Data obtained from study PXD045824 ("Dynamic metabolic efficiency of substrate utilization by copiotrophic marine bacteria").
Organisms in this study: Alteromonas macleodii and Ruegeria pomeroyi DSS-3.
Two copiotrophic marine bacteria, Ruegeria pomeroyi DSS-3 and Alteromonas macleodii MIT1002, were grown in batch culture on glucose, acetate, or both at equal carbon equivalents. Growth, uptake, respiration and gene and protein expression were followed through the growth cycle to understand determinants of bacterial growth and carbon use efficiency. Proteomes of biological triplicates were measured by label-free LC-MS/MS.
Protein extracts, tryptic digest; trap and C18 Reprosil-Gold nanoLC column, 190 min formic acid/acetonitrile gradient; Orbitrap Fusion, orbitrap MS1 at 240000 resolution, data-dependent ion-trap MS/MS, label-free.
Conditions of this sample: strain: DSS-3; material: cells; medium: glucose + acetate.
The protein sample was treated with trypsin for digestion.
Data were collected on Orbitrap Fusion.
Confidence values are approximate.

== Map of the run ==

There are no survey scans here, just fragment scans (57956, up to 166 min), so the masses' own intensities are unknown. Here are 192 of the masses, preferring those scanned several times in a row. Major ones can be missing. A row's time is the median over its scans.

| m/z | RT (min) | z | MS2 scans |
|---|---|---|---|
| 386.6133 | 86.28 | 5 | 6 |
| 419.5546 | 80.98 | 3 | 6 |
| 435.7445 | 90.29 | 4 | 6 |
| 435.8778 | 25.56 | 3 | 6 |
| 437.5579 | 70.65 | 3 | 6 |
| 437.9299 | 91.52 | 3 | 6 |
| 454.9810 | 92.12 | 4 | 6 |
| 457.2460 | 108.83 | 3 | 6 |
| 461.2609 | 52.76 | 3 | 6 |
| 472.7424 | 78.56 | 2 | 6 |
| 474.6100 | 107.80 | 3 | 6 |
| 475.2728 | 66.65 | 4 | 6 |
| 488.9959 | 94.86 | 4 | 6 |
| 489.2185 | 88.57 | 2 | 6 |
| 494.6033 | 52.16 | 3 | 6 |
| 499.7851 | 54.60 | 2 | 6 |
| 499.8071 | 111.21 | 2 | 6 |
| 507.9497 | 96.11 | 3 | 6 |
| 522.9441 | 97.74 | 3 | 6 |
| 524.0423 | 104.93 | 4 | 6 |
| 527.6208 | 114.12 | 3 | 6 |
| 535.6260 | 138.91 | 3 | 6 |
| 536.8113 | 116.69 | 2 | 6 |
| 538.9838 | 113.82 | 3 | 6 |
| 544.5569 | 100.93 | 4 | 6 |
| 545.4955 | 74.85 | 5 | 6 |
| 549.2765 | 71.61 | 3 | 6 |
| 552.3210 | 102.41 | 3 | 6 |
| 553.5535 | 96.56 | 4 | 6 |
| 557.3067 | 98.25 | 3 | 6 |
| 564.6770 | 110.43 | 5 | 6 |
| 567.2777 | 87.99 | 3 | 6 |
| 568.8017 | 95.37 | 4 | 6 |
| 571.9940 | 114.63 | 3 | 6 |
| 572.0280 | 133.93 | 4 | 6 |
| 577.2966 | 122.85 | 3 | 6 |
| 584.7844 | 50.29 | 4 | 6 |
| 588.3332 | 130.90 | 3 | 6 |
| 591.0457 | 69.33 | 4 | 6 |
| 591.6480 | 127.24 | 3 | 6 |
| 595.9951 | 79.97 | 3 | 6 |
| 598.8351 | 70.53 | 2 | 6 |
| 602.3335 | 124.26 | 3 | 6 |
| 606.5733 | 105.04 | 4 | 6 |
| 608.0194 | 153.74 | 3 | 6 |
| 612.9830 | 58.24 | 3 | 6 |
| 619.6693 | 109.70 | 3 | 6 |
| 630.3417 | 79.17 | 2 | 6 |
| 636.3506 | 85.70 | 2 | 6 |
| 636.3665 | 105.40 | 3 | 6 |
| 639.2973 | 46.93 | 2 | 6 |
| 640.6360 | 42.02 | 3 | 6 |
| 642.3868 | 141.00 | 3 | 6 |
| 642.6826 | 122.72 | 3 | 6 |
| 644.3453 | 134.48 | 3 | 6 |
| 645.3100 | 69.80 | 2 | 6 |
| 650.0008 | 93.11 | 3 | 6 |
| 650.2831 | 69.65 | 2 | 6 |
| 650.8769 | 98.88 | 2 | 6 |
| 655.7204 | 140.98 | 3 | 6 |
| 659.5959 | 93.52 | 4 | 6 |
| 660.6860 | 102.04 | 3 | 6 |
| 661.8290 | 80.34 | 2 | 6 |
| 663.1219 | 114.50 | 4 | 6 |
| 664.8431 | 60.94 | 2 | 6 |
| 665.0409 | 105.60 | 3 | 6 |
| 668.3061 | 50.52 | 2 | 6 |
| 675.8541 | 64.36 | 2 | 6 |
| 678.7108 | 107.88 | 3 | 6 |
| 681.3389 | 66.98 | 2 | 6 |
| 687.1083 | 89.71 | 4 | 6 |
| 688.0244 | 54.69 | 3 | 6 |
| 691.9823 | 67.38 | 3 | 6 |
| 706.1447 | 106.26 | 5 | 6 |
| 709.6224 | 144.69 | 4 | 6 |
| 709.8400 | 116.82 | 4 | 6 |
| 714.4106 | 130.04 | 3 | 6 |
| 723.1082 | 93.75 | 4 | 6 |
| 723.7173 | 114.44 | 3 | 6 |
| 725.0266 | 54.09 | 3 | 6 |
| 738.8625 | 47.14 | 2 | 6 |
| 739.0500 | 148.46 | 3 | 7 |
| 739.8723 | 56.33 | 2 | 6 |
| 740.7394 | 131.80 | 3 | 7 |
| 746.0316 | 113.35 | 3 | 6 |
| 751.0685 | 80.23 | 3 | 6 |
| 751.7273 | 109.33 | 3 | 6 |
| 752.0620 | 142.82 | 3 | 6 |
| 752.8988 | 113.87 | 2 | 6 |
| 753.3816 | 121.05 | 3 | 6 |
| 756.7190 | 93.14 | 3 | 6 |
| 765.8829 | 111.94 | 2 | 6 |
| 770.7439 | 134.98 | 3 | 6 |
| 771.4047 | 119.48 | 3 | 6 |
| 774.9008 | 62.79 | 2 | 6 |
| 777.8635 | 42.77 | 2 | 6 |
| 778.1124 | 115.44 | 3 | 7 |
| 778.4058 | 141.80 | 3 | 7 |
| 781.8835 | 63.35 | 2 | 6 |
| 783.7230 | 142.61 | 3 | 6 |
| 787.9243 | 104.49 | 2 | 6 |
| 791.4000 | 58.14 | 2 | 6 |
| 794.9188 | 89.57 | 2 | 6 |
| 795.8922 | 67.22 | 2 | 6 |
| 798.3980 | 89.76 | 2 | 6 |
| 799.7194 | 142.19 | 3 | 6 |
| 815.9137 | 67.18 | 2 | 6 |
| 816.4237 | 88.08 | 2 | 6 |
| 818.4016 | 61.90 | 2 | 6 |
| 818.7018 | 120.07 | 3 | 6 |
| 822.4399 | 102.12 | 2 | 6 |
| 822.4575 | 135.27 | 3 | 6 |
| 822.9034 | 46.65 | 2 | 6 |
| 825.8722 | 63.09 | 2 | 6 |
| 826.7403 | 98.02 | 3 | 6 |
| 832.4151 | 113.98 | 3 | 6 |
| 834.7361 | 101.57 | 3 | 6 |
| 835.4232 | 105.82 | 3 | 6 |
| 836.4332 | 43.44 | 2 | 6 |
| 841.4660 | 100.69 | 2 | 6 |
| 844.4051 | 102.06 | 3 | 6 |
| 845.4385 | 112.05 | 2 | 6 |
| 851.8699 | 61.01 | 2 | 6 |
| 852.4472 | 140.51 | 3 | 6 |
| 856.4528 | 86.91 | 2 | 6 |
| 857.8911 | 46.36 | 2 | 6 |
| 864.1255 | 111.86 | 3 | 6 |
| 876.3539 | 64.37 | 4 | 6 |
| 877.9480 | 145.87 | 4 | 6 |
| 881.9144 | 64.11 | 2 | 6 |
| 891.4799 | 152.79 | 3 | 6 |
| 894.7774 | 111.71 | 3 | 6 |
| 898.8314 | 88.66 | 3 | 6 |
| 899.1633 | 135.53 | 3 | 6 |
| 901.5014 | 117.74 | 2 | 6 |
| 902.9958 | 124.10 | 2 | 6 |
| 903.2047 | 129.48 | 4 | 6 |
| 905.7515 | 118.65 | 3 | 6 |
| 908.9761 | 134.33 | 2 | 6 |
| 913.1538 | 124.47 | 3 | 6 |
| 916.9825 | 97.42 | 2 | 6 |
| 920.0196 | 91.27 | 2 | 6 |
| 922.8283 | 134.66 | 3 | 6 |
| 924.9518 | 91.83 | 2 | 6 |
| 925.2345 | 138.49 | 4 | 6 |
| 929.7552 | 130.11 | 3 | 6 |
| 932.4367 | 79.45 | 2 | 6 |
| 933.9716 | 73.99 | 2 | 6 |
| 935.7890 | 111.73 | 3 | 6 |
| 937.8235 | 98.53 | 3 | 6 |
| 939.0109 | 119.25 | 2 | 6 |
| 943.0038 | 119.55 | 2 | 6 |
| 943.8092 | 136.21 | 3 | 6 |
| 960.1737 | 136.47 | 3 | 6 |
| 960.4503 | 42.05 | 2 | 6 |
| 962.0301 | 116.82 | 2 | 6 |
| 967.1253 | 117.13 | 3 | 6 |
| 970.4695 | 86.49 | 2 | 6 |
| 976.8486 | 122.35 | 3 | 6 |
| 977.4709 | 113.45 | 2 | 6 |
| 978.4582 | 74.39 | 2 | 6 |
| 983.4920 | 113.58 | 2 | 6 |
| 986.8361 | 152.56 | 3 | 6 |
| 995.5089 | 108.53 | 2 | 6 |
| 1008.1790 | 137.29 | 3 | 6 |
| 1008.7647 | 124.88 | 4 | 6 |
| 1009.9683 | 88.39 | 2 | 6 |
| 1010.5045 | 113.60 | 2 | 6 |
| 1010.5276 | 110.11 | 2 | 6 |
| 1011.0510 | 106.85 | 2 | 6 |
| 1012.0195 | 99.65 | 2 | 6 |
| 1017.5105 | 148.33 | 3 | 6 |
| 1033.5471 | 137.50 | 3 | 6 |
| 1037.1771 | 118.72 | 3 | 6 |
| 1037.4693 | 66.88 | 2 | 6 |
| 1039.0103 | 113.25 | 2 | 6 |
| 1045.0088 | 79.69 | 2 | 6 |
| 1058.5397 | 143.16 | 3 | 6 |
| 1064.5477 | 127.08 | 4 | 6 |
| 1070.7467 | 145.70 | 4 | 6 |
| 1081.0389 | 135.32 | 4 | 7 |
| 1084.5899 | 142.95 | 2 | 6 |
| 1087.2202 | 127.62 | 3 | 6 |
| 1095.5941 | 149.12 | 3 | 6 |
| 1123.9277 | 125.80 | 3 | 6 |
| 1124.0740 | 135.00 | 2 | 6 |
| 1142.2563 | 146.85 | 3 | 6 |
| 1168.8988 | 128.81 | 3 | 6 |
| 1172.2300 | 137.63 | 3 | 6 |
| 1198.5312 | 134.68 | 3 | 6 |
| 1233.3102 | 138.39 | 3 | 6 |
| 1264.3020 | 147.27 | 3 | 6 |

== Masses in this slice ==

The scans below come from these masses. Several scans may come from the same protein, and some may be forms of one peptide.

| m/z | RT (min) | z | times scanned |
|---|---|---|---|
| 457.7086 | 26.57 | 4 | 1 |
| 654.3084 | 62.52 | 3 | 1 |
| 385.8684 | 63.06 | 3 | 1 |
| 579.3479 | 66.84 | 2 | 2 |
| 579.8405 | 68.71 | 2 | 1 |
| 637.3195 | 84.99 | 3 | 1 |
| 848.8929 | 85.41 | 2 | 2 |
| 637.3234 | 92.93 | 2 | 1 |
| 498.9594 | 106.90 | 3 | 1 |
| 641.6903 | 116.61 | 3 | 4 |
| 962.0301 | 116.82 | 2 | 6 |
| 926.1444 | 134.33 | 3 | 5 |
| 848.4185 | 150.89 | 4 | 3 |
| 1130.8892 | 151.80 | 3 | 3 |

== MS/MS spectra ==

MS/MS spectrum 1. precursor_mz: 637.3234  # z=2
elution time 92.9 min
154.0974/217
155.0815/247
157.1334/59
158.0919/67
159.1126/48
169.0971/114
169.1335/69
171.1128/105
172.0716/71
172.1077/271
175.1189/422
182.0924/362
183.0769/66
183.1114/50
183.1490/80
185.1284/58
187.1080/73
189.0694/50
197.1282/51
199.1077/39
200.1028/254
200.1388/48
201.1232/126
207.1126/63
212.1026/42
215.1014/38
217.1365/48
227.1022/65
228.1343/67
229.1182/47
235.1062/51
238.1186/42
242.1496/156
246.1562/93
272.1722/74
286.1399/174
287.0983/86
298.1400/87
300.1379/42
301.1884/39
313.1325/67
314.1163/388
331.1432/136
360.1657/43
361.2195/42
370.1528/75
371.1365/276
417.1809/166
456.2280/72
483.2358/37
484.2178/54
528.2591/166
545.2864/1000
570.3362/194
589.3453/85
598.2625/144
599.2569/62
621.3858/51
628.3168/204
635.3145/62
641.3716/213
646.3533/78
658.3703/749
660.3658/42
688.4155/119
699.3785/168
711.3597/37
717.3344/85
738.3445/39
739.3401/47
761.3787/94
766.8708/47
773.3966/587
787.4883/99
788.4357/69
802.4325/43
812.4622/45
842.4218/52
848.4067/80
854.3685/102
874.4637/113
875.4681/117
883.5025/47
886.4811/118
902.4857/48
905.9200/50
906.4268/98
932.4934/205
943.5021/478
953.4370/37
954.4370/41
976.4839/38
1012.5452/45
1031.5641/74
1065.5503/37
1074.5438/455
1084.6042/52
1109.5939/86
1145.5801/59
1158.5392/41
First choice: QAMGLDIPAMAR (99%)
Protein: Phosphoglycerate mutase family protein (SPO3305, Q5LNA7)
Assigned peaks: 158.0919 -> y1-NH3, 169.0971 -> int. PA, 171.1128 -> int. GL, 172.1077 -> a2, 175.1189 -> y1, 182.0924 -> b2-H2O, 183.0769 -> b2-NH3, 189.0694 -> int. MG, 200.1028 -> b2, 201.1232 -> int. LD-CO, 229.1182 -> int. LD, 246.1562 -> y2, 286.1399 -> int. GLD, 300.1379 -> int. PAM, 313.1325 -> b3-H2O, 314.1163 -> b3-NH3, 331.1432 -> b3, 360.1657 -> y3-NH3, 370.1528 -> b4-H2O, 371.1365 -> b4-NH3, 417.1809 -> int. MGLD, 483.2358 -> b5-H2O, 484.2178 -> b5-NH3, 528.2591 -> y5-NH3, 545.2864 -> y5, 598.2625 -> b6-H2O, 628.3168 -> precursor-H2O 2+, 658.3703 -> y6, 773.3966 -> y7, 886.4811 -> y8, 943.5021 -> y9, 1074.5438 -> y10, 1145.5801 -> y11
Likely also present: AGIVGSFPALNAR (2+), giving 242.1496 -> b3, 641.3716 -> y6, 788.4357 -> y7, 875.4681 -> y8, 932.4934 -> y9, 1031.5641 -> y10

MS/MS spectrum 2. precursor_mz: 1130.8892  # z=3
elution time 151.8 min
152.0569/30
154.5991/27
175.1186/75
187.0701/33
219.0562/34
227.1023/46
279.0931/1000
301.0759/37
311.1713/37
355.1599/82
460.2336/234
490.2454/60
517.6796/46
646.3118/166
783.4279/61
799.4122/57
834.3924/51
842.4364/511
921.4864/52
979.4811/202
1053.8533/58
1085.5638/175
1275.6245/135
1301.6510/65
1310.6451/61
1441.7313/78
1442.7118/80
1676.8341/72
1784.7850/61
First choice: MTPEQWHQVIDTNLTGVFNTVHPVWPGMR (60%)
Protein: Acetoacetyl-CoA reductase (phbB, Q5LXA9), if the peptide is right
Assigned peaks: 175.1186 -> y1, 355.1599 -> int. PEQ, 460.2336 -> y4, 490.2454 -> y8 2+, 646.3118 -> y5, 842.4364 -> y7, 979.4811 -> y8, 1275.6245 -> y11-H2O

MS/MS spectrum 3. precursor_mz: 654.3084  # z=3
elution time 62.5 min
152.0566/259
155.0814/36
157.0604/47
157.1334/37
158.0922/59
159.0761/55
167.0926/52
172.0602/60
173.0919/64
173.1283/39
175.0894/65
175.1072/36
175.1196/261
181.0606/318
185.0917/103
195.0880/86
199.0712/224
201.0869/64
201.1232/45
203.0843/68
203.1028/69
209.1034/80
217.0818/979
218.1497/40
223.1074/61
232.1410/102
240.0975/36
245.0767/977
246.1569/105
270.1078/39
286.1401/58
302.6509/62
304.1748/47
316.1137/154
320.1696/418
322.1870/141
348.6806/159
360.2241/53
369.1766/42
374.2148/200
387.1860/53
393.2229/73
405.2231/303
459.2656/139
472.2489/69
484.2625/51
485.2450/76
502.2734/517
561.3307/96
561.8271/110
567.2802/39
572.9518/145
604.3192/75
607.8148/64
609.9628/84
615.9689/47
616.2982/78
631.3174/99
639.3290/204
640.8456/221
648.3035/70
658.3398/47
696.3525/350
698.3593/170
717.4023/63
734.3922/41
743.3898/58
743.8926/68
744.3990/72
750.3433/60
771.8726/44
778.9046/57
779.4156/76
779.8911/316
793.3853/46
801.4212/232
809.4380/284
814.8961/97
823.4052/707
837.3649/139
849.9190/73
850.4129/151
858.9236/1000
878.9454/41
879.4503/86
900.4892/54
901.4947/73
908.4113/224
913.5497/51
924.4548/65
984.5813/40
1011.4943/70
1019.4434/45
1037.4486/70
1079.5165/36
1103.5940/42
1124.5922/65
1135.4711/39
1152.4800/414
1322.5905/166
First choice: DEASYDRLSDLGHQQAR (99%)
Protein: Phosphoglycerate mutase family protein (SPO3305, Q5LNA7)
Assigned peaks: 158.0922 -> y1-NH3, 159.0761 -> int. AS, 167.0926 -> int. GH-CO, 173.0919 -> int. EA-CO, 173.1283 -> int. LS-CO, 175.1196 -> y1, 195.0880 -> int. GH, 201.0869 -> int. EA, 201.1232 -> int. LS, 217.0818 -> a2, 245.0767 -> b2, 246.1569 -> y2, 286.1401 -> int. DLG, 316.1137 -> b3, 320.1696 -> y5 2+, 348.6806 -> y6 2+, 374.2148 -> y3, 405.2231 -> y7 2+, 472.2489 -> int. DRLS, 484.2625 -> y4-H2O, 485.2450 -> y4-NH3, 502.2734 -> y4, 572.9518 -> y15 3+, 615.9689 -> y16 3+, 616.2982 -> y16 3+ isotope, 639.3290 -> y5, 640.8456 -> y11 2+, 648.3035 -> precursor-H2O 3+, 696.3525 -> y6, 698.3593 -> y12 2+, 779.8911 -> y13 2+, 809.4380 -> y7, 814.8961 -> y14-NH3 2+, 823.4052 -> y14 2+, 849.9190 -> y15-H2O 2+, 850.4129 -> y15-NH3 2+, 858.9236 -> y15 2+, 1011.4943 -> y9, 1019.4434 -> b9-H2O, 1037.4486 -> b9, 1152.4800 -> b10, 1322.5905 -> b12
Likely also present: TTTTVGLGDGLNR (2+), giving 203.1028 -> b2, 459.2656 -> y4, 631.3174 -> y6, 744.3990 -> y7, 801.4212 -> y8, 900.4892 -> y9

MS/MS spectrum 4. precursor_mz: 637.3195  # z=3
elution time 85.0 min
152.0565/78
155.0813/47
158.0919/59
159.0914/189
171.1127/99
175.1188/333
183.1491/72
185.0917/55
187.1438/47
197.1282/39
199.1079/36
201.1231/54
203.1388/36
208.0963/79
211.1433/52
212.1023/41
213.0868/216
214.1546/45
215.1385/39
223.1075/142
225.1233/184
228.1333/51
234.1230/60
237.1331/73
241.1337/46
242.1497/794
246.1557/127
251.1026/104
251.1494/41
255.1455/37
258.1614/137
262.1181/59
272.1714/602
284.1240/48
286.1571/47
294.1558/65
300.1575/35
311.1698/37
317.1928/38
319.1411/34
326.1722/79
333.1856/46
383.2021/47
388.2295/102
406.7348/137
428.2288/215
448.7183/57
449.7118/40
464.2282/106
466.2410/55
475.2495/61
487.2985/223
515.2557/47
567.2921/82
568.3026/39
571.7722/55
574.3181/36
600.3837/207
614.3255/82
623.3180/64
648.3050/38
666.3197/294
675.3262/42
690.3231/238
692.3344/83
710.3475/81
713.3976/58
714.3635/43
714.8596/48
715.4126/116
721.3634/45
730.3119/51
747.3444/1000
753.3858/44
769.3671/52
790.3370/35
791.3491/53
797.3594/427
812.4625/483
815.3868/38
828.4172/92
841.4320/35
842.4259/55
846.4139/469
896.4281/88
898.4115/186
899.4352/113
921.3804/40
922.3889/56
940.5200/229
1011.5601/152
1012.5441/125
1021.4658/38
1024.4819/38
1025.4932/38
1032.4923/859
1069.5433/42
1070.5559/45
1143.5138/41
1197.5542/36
First choice: HLETAASMGLADVVQDPR (98%)
Protein: Phosphoglycerate mutase family protein (SPO3305, Q5LNA7)
Assigned peaks: 158.0919 -> y1-NH3, 175.1188 -> y1, 251.1494 -> b2, 255.1455 -> y2-NH3, 272.1714 -> y2, 449.7118 -> b9 2+, 515.2557 -> y4, 614.3255 -> y5, 623.3180 -> b6, 692.3344 -> b7-H2O, 710.3475 -> b7, 713.3976 -> y6, 753.3858 -> b15-H2O 2+, 828.4172 -> y7, 898.4115 -> b9, 1012.5441 -> y9, 1197.5542 -> b12
Likely also present: VHGVSDAMVAGAPDIVAAAR (3+), giving 237.1331 -> b2, 246.1557 -> y2, 294.1558 -> b3, 317.1928 -> y3, 388.2295 -> y4, 487.2985 -> y5, 600.3837 -> y6, 666.3197 -> b7, 715.4126 -> y7, 797.3594 -> b8, 812.4625 -> y8, 896.4281 -> b9, 940.5200 -> y10, 1011.5601 -> y11, 1024.4819 -> b11

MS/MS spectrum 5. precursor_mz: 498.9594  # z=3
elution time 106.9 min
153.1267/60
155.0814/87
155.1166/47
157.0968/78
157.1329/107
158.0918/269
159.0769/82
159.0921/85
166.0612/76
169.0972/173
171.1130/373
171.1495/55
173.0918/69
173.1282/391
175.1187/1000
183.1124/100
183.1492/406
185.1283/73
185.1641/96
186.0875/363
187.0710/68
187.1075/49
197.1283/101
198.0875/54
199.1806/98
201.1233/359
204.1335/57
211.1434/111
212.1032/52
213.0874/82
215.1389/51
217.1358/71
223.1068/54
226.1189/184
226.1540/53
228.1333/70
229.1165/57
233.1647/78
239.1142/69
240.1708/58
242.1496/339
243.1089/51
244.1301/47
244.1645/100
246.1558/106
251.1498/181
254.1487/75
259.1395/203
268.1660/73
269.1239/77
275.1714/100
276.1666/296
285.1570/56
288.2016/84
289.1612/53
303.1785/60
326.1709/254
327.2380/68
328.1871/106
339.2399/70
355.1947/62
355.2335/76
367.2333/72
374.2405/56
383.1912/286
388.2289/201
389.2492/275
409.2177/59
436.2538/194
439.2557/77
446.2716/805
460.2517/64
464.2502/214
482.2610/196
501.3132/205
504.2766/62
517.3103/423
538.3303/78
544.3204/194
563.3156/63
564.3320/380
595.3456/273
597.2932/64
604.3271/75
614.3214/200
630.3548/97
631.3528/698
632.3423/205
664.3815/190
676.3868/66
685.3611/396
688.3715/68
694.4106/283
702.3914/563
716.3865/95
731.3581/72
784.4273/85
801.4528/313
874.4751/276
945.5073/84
First choice: VGPIDIVVANAGITR (99%)
Protein: Acetoacetyl-CoA reductase (phbB, Q5LXA9)
Assigned peaks: 155.0814 -> int. GP, 157.0968 -> b2, 158.0918 -> y1-NH3, 171.1130 -> int. VA, 175.1187 -> y1, 183.1492 -> int. PI-CO, 186.0875 -> int. AN, 197.1283 -> int. IT-H2O, 201.1233 -> int. ID-CO, 211.1434 -> int. PI, 215.1389 -> int. IT, 226.1540 -> a3, 229.1165 -> int. ID, 242.1496 -> int. AGI, 243.1089 -> int. NAG, 254.1487 -> b3, 259.1395 -> y2-NH3, 268.1660 -> int. GPI, 276.1666 -> y2, 285.1570 -> int. VAN, 326.1709 -> int. PID, 328.1871 -> int. DIV, 339.2399 -> a4, 367.2333 -> b4, 383.1912 -> int. GPID, 389.2492 -> y3, 439.2557 -> int. PIDI, 446.2716 -> y4, 464.2502 -> b5-H2O, 482.2610 -> b5, 517.3103 -> y5, 595.3456 -> b6, 614.3214 -> y6-NH3, 631.3528 -> y6, 685.3611 -> y7-NH3, 694.4106 -> b7, 702.3914 -> y7, 784.4273 -> y8-NH3, 801.4528 -> y8

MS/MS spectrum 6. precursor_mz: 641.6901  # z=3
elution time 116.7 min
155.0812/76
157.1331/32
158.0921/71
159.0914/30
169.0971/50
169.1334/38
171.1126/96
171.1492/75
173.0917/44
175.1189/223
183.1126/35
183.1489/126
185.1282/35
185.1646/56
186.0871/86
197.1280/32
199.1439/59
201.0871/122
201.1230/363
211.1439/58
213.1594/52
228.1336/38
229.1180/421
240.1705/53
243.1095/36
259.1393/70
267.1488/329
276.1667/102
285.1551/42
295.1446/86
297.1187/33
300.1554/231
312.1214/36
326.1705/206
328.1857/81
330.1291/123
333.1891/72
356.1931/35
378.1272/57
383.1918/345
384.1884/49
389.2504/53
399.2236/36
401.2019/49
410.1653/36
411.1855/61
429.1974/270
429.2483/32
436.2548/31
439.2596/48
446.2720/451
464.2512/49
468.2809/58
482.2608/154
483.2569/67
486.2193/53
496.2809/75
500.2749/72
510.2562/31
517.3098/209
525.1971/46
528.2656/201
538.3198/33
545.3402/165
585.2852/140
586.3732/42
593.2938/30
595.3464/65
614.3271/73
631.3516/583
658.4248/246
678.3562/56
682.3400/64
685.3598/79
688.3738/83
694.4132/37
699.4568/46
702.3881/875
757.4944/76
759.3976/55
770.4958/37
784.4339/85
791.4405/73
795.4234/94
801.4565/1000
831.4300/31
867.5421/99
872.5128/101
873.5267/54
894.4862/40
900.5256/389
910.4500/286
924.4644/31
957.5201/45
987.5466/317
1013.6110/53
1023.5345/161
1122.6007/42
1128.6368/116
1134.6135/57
Compared with scan 5, the neutral mass is about 428.19 Da heavier. Recurring here: scan 5's y1, y2, y3, y4, y5, y6, y7 and y8. Moved by the same mass: that scan's b2 to 585.2852 (b6 here), b3 to 682.3400 (b7 here), b4 to 795.4234 (b8 here), b5 to 910.4500 (b9 here), b6 to 1023.5345 (b10 here).
First choice: VEAEVGPIDIVVANAGITR (99%)
Protein: Acetoacetyl-CoA reductase (phbB, Q5LXA9)
Assigned peaks: 155.0812 -> int. GP, 158.0921 -> y1-NH3, 171.1126 -> int. VA, 171.1492 -> int. VV-CO, 173.0917 -> int. EA-CO, 175.1189 -> y1, 183.1489 -> int. PI-CO, 185.1646 -> int. IV-CO, 186.0871 -> int. AN, 199.1439 -> int. VV, 201.0871 -> int. EA, 201.1230 -> a2, 211.1439 -> int. PI, 213.1594 -> int. IV, 229.1180 -> b2, 243.1095 -> int. NAG, 259.1393 -> y2-NH3, 276.1667 -> y2, 285.1551 -> int. VAN, 300.1554 -> b3, 312.1214 -> int. EAE-H2O, 326.1705 -> int. PID, 328.1857 -> int. DIV, 330.1291 -> int. EAE, 356.1931 -> int. VANA, 383.1918 -> int. EVGP, 389.2504 -> y3, 401.2019 -> a4, 411.1855 -> b4-H2O, 429.1974 -> b4, 429.2483 -> y4-NH3, 446.2720 -> y4, 500.2749 -> a5, 510.2562 -> b5-H2O, 517.3098 -> y5, 528.2656 -> b5, 538.3198 -> int. PIDIV, 585.2852 -> b6, 614.3271 -> y6-NH3, 631.3516 -> y6, 682.3400 -> b7, 685.3598 -> y7-NH3, 702.3881 -> y7, 784.4339 -> y8-NH3, 795.4234 -> b8, 801.4565 -> y8, 900.5256 -> y9, 910.4500 -> b9, 1013.6110 -> y10, 1023.5345 -> b10, 1122.6007 -> b11, 1128.6368 -> y11

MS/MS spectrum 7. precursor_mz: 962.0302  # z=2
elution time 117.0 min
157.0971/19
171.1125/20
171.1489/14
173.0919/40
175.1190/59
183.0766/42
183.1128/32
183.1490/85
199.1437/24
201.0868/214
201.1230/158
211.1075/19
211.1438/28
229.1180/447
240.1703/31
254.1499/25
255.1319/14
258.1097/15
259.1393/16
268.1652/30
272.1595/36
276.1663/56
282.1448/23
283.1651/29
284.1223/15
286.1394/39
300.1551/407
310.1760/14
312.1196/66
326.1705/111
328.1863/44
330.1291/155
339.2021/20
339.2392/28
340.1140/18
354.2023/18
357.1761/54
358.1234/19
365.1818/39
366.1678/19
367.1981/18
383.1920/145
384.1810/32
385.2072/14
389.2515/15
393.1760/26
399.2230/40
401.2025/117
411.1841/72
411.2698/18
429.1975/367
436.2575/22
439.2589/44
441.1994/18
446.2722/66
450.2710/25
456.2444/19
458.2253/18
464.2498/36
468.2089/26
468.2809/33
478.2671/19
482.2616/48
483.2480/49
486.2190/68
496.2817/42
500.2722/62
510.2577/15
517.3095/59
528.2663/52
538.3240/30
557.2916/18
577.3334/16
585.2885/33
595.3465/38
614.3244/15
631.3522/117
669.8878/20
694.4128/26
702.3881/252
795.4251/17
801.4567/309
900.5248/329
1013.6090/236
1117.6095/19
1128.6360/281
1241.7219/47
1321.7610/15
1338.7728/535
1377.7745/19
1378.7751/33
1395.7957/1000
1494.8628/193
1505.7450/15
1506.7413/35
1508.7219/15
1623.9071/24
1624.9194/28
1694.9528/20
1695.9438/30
The same neutral mass as scan 6, in a different charge state and at about the same time. Recurring here: scan 6's y4, y5, y6, y7, y8, y9, y10 and y11.
First choice: VEAEVGPIDIVVANAGITR (99%)
Protein: Acetoacetyl-CoA reductase (phbB, Q5LXA9)
Assigned peaks: 157.0971 -> int. VG, 171.1125 -> int. VA, 171.1489 -> int. VV-CO, 173.0919 -> int. EA-CO, 175.1190 -> y1, 183.0766 -> int. EA-H2O, 183.1490 -> int. PI-CO, 199.1437 -> int. VV, 201.0868 -> int. EA, 201.1230 -> a2, 211.1075 -> b2-H2O, 211.1438 -> int. PI, 229.1180 -> b2, 254.1499 -> int. VGP, 259.1393 -> y2-NH3, 268.1652 -> int. GPI, 272.1595 -> a3, 276.1663 -> y2, 282.1448 -> b3-H2O, 286.1394 -> int. EVG, 300.1551 -> b3, 312.1196 -> int. EAE-H2O, 326.1705 -> int. PID, 328.1863 -> int. DIV, 330.1291 -> int. EAE, 357.1761 -> int. AEVG, 383.1920 -> int. EVGP, 389.2515 -> y3, 401.2025 -> a4, 411.1841 -> b4-H2O, 429.1975 -> b4, 446.2722 -> y4, 500.2722 -> a5, 510.2577 -> b5-H2O, 517.3095 -> y5, 528.2663 -> b5, 538.3240 -> int. PIDIV, 557.2916 -> a6, 585.2885 -> b6, 614.3244 -> y6-NH3, 631.3522 -> y6, 669.8878 -> y13 2+, 702.3881 -> y7, 795.4251 -> b8, 801.4567 -> y8, 900.5248 -> y9, 1013.6090 -> y10, 1128.6360 -> y11, 1241.7219 -> y12, 1338.7728 -> y13, 1377.7745 -> y14-H2O, 1378.7751 -> y14-NH3, 1395.7957 -> y14, 1494.8628 -> y15, 1623.9071 -> y16, 1624.9194 -> y16 isotope, 1694.9528 -> y17, 1695.9438 -> y17 isotope

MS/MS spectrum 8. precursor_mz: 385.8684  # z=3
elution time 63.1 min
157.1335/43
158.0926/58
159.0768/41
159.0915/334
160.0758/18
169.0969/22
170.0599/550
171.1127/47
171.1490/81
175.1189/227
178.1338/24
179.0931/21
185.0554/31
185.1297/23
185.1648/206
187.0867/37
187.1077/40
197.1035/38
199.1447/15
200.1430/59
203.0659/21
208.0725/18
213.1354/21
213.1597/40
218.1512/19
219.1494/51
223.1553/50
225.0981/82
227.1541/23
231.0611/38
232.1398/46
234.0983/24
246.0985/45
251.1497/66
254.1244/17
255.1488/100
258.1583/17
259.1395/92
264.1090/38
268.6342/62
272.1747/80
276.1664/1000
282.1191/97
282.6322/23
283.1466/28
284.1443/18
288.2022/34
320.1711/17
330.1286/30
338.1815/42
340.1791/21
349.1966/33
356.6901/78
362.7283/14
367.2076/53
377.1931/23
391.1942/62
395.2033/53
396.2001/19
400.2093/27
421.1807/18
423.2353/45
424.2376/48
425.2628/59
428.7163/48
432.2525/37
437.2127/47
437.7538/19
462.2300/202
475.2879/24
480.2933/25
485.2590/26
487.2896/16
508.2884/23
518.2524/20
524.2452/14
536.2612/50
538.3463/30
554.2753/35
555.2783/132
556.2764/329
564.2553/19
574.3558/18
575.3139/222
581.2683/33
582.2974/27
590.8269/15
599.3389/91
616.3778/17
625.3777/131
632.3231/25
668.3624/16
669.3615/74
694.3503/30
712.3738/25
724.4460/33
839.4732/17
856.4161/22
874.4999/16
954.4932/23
First choice: WLGSHLADTR (99%)
Protein: Phosphoglycerate mutase family protein (SPO3305, Q5LNA7)
Assigned peaks: 158.0926 -> y1-NH3, 159.0915 -> imm W, 175.1189 -> y1, 258.1583 -> y2-H2O, 259.1395 -> y2-NH3, 264.1090 -> int. GSH-H2O, 272.1747 -> a2, 276.1664 -> y2, 282.1191 -> int. GSH, 320.1711 -> int. SHL-H2O, 338.1815 -> int. SHL, 356.6901 -> y6 2+, 391.1942 -> y3, 395.2033 -> int. LGSH, 400.2093 -> y7 2+, 428.7163 -> y8 2+, 437.2127 -> int. HLAD, 462.2300 -> y4, 485.2590 -> y9 2+, 575.3139 -> y5, 712.3738 -> y6
Likely also present: VVDDVSLHIR (3+), giving 199.1447 -> b2, 288.2022 -> y2, 425.2628 -> y3, 538.3463 -> y4, 625.3777 -> y5, 724.4460 -> y6, 839.4732 -> y7, 954.4932 -> y8

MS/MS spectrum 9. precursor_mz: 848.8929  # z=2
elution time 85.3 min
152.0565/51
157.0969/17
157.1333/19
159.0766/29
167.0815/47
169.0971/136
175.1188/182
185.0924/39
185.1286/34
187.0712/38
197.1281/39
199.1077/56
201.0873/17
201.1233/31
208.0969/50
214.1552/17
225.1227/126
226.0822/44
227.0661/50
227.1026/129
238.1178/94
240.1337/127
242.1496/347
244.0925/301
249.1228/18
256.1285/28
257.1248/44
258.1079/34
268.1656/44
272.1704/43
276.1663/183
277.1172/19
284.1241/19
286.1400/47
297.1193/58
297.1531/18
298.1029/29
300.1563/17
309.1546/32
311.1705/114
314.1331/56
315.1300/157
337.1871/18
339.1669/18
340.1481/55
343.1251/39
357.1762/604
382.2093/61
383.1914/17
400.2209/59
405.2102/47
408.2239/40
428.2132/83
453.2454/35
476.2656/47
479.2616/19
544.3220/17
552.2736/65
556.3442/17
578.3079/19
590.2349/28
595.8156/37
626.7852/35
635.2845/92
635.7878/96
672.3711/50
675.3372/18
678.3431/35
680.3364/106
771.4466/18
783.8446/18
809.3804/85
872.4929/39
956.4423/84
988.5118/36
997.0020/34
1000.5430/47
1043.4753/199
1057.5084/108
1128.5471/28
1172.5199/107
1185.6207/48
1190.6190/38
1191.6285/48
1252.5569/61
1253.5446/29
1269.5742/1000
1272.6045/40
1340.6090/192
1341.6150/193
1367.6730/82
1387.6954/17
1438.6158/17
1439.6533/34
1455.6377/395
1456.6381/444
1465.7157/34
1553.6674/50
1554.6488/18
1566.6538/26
First choice: IQDAPESFEQFETR (99%)
Protein: Phosphoglycerate mutase family protein (SPO3305, Q5LNA7)
Assigned peaks: 169.0971 -> int. AP, 175.1188 -> y1, 199.1077 -> int. PE-CO, 214.1552 -> a2, 225.1227 -> b2-NH3, 227.1026 -> int. PE, 242.1496 -> b2, 244.0925 -> int. QD, 249.1228 -> int. FE-CO, 258.1079 -> int. EQ, 276.1663 -> y2, 277.1172 -> int. FE, 284.1241 -> int. DAP, 314.1331 -> int. PES, 315.1300 -> int. QDA, 339.1669 -> b3-H2O, 340.1481 -> b3-NH3, 357.1762 -> b3, 400.2209 -> a4, 405.2102 -> y3, 428.2132 -> b4, 552.2736 -> y4, 635.2845 -> y10 2+, 635.7878 -> y10 2+ isotope, 680.3364 -> y5, 783.8446 -> y13-NH3 2+, 809.3804 -> y6, 956.4423 -> y7, 1043.4753 -> y8, 1172.5199 -> y9, 1252.5569 -> y10-NH3, 1269.5742 -> y10, 1340.6090 -> y11, 1341.6150 -> y11 isotope, 1438.6158 -> y12-NH3, 1455.6377 -> y12, 1456.6381 -> y12 isotope
Likely also present: ADVIGATAPAAAPASAAPAPAAAAAPAAAPSGPGADMVAR (4+), giving 187.0712 -> b2, 286.1400 -> b3, 476.2656 -> y4, 1057.5084 -> y11, 1128.5471 -> y12, 1367.6730 -> y15

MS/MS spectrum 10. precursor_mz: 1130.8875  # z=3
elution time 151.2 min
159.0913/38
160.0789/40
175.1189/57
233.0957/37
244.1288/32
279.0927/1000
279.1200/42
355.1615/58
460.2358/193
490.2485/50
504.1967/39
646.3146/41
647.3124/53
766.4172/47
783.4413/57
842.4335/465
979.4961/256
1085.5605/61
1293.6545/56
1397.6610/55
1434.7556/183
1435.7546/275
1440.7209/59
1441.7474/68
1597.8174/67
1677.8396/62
First choice: MTPEQWHQVIDTNLTGVFNTVHPVWPGMR (90%)
Protein: Acetoacetyl-CoA reductase (phbB, Q5LXA9)
Assigned peaks: 159.0913 -> imm W, 175.1189 -> y1, 233.0957 -> b2, 355.1615 -> int. PEQ, 460.2358 -> y4, 490.2485 -> y8 2+, 646.3146 -> y5, 842.4335 -> y7, 979.4961 -> y8, 1293.6545 -> y11, 1440.7209 -> y12

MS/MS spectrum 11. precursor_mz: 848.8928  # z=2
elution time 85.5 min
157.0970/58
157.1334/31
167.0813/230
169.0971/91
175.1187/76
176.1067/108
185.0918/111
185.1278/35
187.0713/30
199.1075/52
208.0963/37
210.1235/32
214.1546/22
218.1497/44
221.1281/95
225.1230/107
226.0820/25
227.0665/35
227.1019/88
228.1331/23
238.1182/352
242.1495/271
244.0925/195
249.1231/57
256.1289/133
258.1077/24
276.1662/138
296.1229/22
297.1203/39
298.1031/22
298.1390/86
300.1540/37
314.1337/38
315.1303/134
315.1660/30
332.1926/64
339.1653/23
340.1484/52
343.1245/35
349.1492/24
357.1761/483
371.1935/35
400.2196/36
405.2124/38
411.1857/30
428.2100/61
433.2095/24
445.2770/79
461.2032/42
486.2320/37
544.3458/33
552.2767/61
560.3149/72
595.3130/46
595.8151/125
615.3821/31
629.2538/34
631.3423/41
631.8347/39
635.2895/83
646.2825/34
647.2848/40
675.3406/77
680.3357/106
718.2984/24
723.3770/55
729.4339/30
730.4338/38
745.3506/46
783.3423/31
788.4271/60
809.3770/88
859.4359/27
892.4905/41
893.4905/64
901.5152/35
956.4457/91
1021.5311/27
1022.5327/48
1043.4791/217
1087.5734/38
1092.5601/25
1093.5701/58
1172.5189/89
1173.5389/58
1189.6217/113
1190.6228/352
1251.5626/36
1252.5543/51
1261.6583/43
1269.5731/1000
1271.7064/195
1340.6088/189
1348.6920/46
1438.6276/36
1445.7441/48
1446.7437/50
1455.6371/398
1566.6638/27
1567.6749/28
Same precursor as scan 9 and at about the same time. The peaks in common include that scan's y6, y7, y8, y9, y10, y10 2+, y11 and y12.
First choice: IQDAPESFEQFETR (99%)
Protein: Phosphoglycerate mutase family protein (SPO3305, Q5LNA7)
Assigned peaks: 169.0971 -> int. AP, 175.1187 -> y1, 187.0713 -> int. DA, 199.1075 -> int. PE-CO, 214.1546 -> a2, 225.1230 -> b2-NH3, 227.1019 -> int. PE, 242.1495 -> b2, 244.0925 -> int. QD, 258.1077 -> int. EQ, 276.1662 -> y2, 296.1229 -> int. PES-H2O, 298.1390 -> int. APE, 314.1337 -> int. PES, 315.1303 -> int. QDA, 339.1653 -> b3-H2O, 340.1484 -> b3-NH3, 357.1761 -> b3, 400.2196 -> a4, 405.2124 -> y3, 411.1857 -> b4-NH3, 428.2100 -> b4, 461.2032 -> int. PESF, 552.2767 -> y4, 635.2895 -> y10 2+, 680.3357 -> y5, 718.2984 -> int. PESFEQ, 783.3423 -> y13-H2O 2+, 809.3770 -> y6, 956.4457 -> y7, 1043.4791 -> y8, 1172.5189 -> y9, 1251.5626 -> y10-H2O, 1252.5543 -> y10-NH3, 1269.5731 -> y10, 1340.6088 -> y11, 1455.6371 -> y12, 1566.6638 -> y13-NH3, 1567.6749 -> y13-NH3 isotope

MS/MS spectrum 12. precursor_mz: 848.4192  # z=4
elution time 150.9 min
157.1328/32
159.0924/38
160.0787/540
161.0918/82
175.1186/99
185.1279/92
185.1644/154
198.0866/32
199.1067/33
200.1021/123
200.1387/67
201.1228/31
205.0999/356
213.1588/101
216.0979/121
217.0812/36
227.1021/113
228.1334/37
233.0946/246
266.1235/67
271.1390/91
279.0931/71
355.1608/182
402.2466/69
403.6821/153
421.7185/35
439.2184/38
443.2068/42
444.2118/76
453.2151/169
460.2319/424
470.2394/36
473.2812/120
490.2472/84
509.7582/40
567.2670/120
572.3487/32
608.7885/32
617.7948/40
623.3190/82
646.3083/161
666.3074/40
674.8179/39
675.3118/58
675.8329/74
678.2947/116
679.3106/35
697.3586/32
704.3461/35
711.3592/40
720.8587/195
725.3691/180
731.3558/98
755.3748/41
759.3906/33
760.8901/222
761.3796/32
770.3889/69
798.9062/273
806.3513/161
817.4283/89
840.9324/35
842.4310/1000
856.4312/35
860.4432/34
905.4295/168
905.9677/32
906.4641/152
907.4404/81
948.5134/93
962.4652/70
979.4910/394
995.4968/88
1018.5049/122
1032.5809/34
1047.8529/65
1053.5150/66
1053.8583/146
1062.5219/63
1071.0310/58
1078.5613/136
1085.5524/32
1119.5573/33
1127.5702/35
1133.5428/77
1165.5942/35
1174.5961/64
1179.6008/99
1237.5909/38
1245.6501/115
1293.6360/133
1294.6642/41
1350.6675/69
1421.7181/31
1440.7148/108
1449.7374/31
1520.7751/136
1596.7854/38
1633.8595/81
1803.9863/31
Same neutral mass as scan 10, in a different charge state and at about the same time. The peaks in common include that scan's y1, y4, y5, y7, y8, y8 2+, y11 and y12.
First choice: MTPEQWHQVIDTNLTGVFNTVHPVWPGMR (99%)
Protein: Acetoacetyl-CoA reductase (phbB, Q5LXA9)
Assigned peaks: 159.0924 -> imm W, 175.1186 -> y1, 185.1644 -> int. VI-CO, 198.0866 -> int. TN-H2O, 199.1067 -> int. TP, 200.1387 -> int. QV-CO, 201.1228 -> int. TV, 205.0999 -> a2, 213.1588 -> int. VI, 216.0979 -> int. TN, 217.0812 -> int. DT, 227.1021 -> int. PE, 228.1334 -> int. QV, 233.0946 -> b2, 266.1235 -> int. HQ, 355.1608 -> int. PEQ, 421.7185 -> y7 2+, 443.2068 -> y4-NH3, 460.2319 -> y4, 490.2472 -> y8 2+, 646.3083 -> y5, 678.2947 -> int. PEQWH, 720.8587 -> y12 2+, 761.3796 -> y13-H2O 2+, 770.3889 -> y13 2+, 798.9062 -> y14 2+, 806.3513 -> int. PEQWHQ, 842.4310 -> y7, 905.9677 -> y16 2+, 962.4652 -> y8-NH3, 979.4910 -> y8, 1053.5150 -> y27 3+, 1053.8583 -> y27 3+ isotope, 1062.5219 -> y19-NH3 2+, 1071.0310 -> y19 2+, 1078.5613 -> y9, 1127.5702 -> y20 2+, 1179.6008 -> y10, 1293.6360 -> y11, 1440.7148 -> y12, 1596.7854 -> y14

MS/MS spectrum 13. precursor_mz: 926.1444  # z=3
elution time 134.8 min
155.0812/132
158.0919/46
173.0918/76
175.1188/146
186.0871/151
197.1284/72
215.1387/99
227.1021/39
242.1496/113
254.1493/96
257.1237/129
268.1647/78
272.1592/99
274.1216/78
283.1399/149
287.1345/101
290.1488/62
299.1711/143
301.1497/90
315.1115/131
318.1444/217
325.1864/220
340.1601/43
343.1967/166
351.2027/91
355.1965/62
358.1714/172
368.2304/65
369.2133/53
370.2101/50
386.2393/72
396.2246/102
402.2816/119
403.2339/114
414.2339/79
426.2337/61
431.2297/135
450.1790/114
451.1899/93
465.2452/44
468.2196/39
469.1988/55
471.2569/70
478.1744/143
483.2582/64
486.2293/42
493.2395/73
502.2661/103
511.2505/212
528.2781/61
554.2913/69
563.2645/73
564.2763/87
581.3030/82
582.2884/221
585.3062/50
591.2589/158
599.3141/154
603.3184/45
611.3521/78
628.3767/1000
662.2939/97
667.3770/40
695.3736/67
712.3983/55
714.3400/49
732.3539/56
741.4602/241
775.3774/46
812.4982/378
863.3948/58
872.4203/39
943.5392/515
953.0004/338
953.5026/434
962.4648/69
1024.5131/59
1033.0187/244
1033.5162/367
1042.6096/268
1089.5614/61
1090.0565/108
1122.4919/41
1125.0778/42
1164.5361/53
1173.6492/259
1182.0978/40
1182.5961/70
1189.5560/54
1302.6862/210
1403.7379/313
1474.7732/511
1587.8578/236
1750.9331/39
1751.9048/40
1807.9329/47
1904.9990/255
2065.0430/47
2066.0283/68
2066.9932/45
First choice: AGITANAIC[Carbamidomethyl]PGYIATEMVMAIPEKVR (99%)
Protein: Acetoacetyl-CoA reductase (phbB, Q5LXA9)
Assigned peaks: 155.0812 -> int. PG, 158.0919 -> y1-NH3, 173.0918 -> int. TA, 175.1188 -> y1, 186.0871 -> int. AN, 197.1284 -> int. IT-H2O, 215.1387 -> int. IT, 227.1021 -> int. PE, 242.1496 -> b3, 254.1493 -> int. GIT-H2O, 257.1237 -> int. ANA, 272.1592 -> int. GIT, 274.1216 -> int. IC[Carbamidomethyl], 287.1345 -> int. TAN, 299.1711 -> int. NAI, 315.1115 -> int. C[Carbamidomethyl]PG, 318.1444 -> int. PGY, 325.1864 -> b4-H2O, 343.1967 -> b4, 355.1965 -> int. PEK, 358.1714 -> int. TANA, 370.2101 -> int. ANAI, 386.2393 -> a5, 396.2246 -> b5-H2O, 402.2816 -> y3, 414.2339 -> b5, 431.2297 -> int. PGYI, 478.1744 -> int. C[Carbamidomethyl]PGY, 502.2661 -> int. PGYIA, 511.2505 -> b6-NH3, 528.2781 -> b6, 581.3030 -> b7-H2O, 582.2884 -> b7-NH3, 599.3141 -> b7, 611.3521 -> y5-NH3, 628.3767 -> y5, 695.3736 -> b8-NH3, 712.3983 -> b8, 741.4602 -> y6, 812.4982 -> y7, 872.4203 -> b9, 943.5392 -> y8, 953.0004 -> y17 2+, 953.5026 -> y17 2+ isotope, 1033.0187 -> y18 2+, 1033.5162 -> y18 2+ isotope, 1042.6096 -> y9, 1089.5614 -> y19 2+, 1090.0565 -> y19 2+ isotope, 1125.0778 -> y20 2+, 1173.6492 -> y10, 1182.0978 -> y21 2+, 1182.5961 -> y21 2+ isotope, 1189.5560 -> b12, 1302.6862 -> y11, 1403.7379 -> y12, 1474.7732 -> y13, 1587.8578 -> y14, 1750.9331 -> y15, 1807.9329 -> y16, 1904.9990 -> y17, 2065.0430 -> y18

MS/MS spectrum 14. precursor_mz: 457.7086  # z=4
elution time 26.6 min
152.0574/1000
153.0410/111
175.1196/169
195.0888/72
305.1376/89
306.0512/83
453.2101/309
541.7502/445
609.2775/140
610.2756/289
First choice: HGQANTHARDEASYDR (90%)
Protein: Phosphoglycerate mutase family protein (SPO3305, Q5LNA7)
Assigned peaks: 175.1196 -> y1, 195.0888 -> b2, 305.1376 -> b6 2+, 453.2101 -> y3, 541.7502 -> y9 2+, 609.2775 -> b6, 610.2756 -> y10 2+

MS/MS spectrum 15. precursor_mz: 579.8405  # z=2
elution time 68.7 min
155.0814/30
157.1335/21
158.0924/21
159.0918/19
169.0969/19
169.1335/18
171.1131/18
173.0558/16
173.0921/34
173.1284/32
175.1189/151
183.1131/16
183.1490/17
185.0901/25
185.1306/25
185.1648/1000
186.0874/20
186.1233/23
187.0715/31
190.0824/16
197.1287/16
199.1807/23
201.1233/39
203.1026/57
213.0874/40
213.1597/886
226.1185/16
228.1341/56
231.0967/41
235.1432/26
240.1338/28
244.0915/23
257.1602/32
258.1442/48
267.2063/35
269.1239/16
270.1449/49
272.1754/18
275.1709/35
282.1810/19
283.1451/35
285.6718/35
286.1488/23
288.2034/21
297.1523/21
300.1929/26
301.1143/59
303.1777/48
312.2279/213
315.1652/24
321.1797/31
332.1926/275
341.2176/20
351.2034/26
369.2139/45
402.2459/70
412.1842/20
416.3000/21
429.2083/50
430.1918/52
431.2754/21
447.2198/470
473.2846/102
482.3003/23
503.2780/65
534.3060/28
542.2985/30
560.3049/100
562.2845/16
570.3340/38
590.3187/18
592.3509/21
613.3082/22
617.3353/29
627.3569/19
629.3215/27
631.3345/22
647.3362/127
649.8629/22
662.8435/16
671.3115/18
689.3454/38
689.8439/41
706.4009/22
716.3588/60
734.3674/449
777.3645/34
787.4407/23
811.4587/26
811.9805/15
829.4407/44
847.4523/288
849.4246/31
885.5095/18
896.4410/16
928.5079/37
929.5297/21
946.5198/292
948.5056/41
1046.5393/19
First choice: VIVISSIN[Deamidated]GQK (99%)
Protein: Acetoacetyl-CoA reductase (phbB, Q5LXA9)
Assigned peaks: 158.0924 -> int. GQ-CO, 173.0558 -> int. N[Deamidated]G, 173.1284 -> int. IS-CO, 183.1131 -> int. IS-H2O, 185.1648 -> a2, 186.0874 -> int. GQ, 201.1233 -> int. IS, 213.1597 -> b2, 257.1602 -> y2-H2O, 258.1442 -> y2-NH3, 275.1709 -> y2, 282.1810 -> int. VIS-H2O, 300.1929 -> int. VIS, 301.1143 -> int. N[Deamidated]GQ, 312.2279 -> b3, 315.1652 -> y3-NH3, 332.1926 -> y3, 429.2083 -> y4-H2O, 430.1918 -> y4-NH3, 447.2198 -> y4, 560.3049 -> y5, 629.3215 -> y6-H2O, 647.3362 -> y6, 716.3588 -> y7-H2O, 734.3674 -> y7, 829.4407 -> y8-H2O, 847.4523 -> y8, 928.5079 -> y9-H2O, 946.5198 -> y9

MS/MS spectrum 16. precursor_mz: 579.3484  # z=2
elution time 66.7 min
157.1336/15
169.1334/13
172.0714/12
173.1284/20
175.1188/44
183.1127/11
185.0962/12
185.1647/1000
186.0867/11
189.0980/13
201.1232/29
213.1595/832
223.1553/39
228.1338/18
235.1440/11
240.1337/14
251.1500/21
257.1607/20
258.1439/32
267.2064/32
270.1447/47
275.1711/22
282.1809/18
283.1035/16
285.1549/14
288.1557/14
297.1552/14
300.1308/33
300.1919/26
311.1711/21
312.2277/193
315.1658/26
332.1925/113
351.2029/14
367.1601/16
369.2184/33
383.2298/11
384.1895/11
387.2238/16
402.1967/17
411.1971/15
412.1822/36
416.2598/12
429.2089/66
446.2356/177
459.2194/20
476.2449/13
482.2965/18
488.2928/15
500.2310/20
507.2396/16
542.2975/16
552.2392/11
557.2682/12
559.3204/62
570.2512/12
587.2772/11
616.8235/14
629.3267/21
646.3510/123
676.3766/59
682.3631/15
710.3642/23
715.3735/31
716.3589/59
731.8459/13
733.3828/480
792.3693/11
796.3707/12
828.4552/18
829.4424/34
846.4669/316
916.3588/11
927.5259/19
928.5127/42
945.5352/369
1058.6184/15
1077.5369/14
Relative to scan 15, this peptide measures about 0.98 Da lighter. Shared peaks include that scan's b2, b3, y2 and y3. Shifted by that mass: that scan's y4 to 446.2356, y5 to 559.3204, y6 to 646.3510, y7 to 733.3828, y8 to 846.4669.
First choice: VIVISSINGQK (99%)
Protein: Acetoacetyl-CoA reductase (phbB, Q5LXA9)
Assigned peaks: 172.0714 -> int. NG, 173.1284 -> int. IS-CO, 183.1127 -> int. IS-H2O, 185.1647 -> a2, 186.0867 -> int. GQ, 201.1232 -> int. IS, 213.1595 -> b2, 228.1338 -> int. IN, 257.1607 -> y2-H2O, 258.1439 -> y2-NH3, 270.1447 -> int. ISS-H2O, 275.1711 -> y2, 282.1809 -> int. VIS-H2O, 285.1549 -> int. ING, 288.1557 -> int. ISS, 300.1308 -> int. NGQ, 300.1919 -> int. VIS, 312.2277 -> b3, 315.1658 -> y3-NH3, 332.1925 -> y3, 387.2238 -> int. VISS, 402.1967 -> int. SSIN, 429.2089 -> y4-NH3, 446.2356 -> y4, 542.2975 -> y5-NH3, 559.3204 -> y5, 629.3267 -> y6-NH3, 646.3510 -> y6, 715.3735 -> y7-H2O, 716.3589 -> y7-NH3, 733.3828 -> y7, 828.4552 -> y8-H2O, 829.4424 -> y8-NH3, 846.4669 -> y8, 927.5259 -> y9-H2O, 928.5127 -> y9-NH3, 945.5352 -> y9, 1058.6184 -> y10

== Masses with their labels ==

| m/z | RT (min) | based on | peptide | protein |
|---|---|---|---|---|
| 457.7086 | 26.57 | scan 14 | HGQANTHARDEASYDR | Phosphoglycerate mutase family protein (Q5LNA7) |
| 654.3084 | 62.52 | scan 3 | DEASYDRLSDLGHQQAR | Phosphoglycerate mutase family protein (Q5LNA7) |
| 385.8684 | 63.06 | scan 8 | WLGSHLADTR | Phosphoglycerate mutase family protein (Q5LNA7) |
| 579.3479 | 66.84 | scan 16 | VIVISSINGQK | phbB |
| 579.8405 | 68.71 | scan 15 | VIVISSIN[Deamidated]GQK | phbB |
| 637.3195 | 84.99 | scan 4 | HLETAASMGLADVVQDPR | Phosphoglycerate mutase family protein (Q5LNA7) |
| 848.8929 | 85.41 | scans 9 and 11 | IQDAPESFEQFETR | Phosphoglycerate mutase family protein (Q5LNA7) |
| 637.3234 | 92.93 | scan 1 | QAMGLDIPAMAR | Phosphoglycerate mutase family protein (Q5LNA7) |
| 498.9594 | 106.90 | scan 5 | VGPIDIVVANAGITR | phbB |
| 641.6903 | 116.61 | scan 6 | VEAEVGPIDIVVANAGITR | phbB |
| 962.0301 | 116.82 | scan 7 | VEAEVGPIDIVVANAGITR | phbB |
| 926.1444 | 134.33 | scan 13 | AGITANAIC[Carbamidomethyl]PGYIATEMVMAIPEKVR | phbB |
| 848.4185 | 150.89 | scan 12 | MTPEQWHQVIDTNLTGVFNTVHPVWPGMR | phbB |
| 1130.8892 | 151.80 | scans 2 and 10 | MTPEQWHQVIDTNLTGVFNTVHPVWPGMR | phbB |

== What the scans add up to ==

- Scans 1, 3, 4, 8, 9, 11 and 14: 6 peptides of Phosphoglycerate mutase family protein (SPO3305, Q5LNA7). These scans cover residues 9-44, 58-75, 119-132 and 162-173 of its 216 residues.
- Scans 5, 6, 7, 10, 12, 13, 15 and 16: 5 peptides of Acetoacetyl-CoA reductase (phbB, Q5LXA9). These scans cover residues 69-87, 94-122, 129-139 and 168-193 of its 240 residues. Scan 2 may belong here too.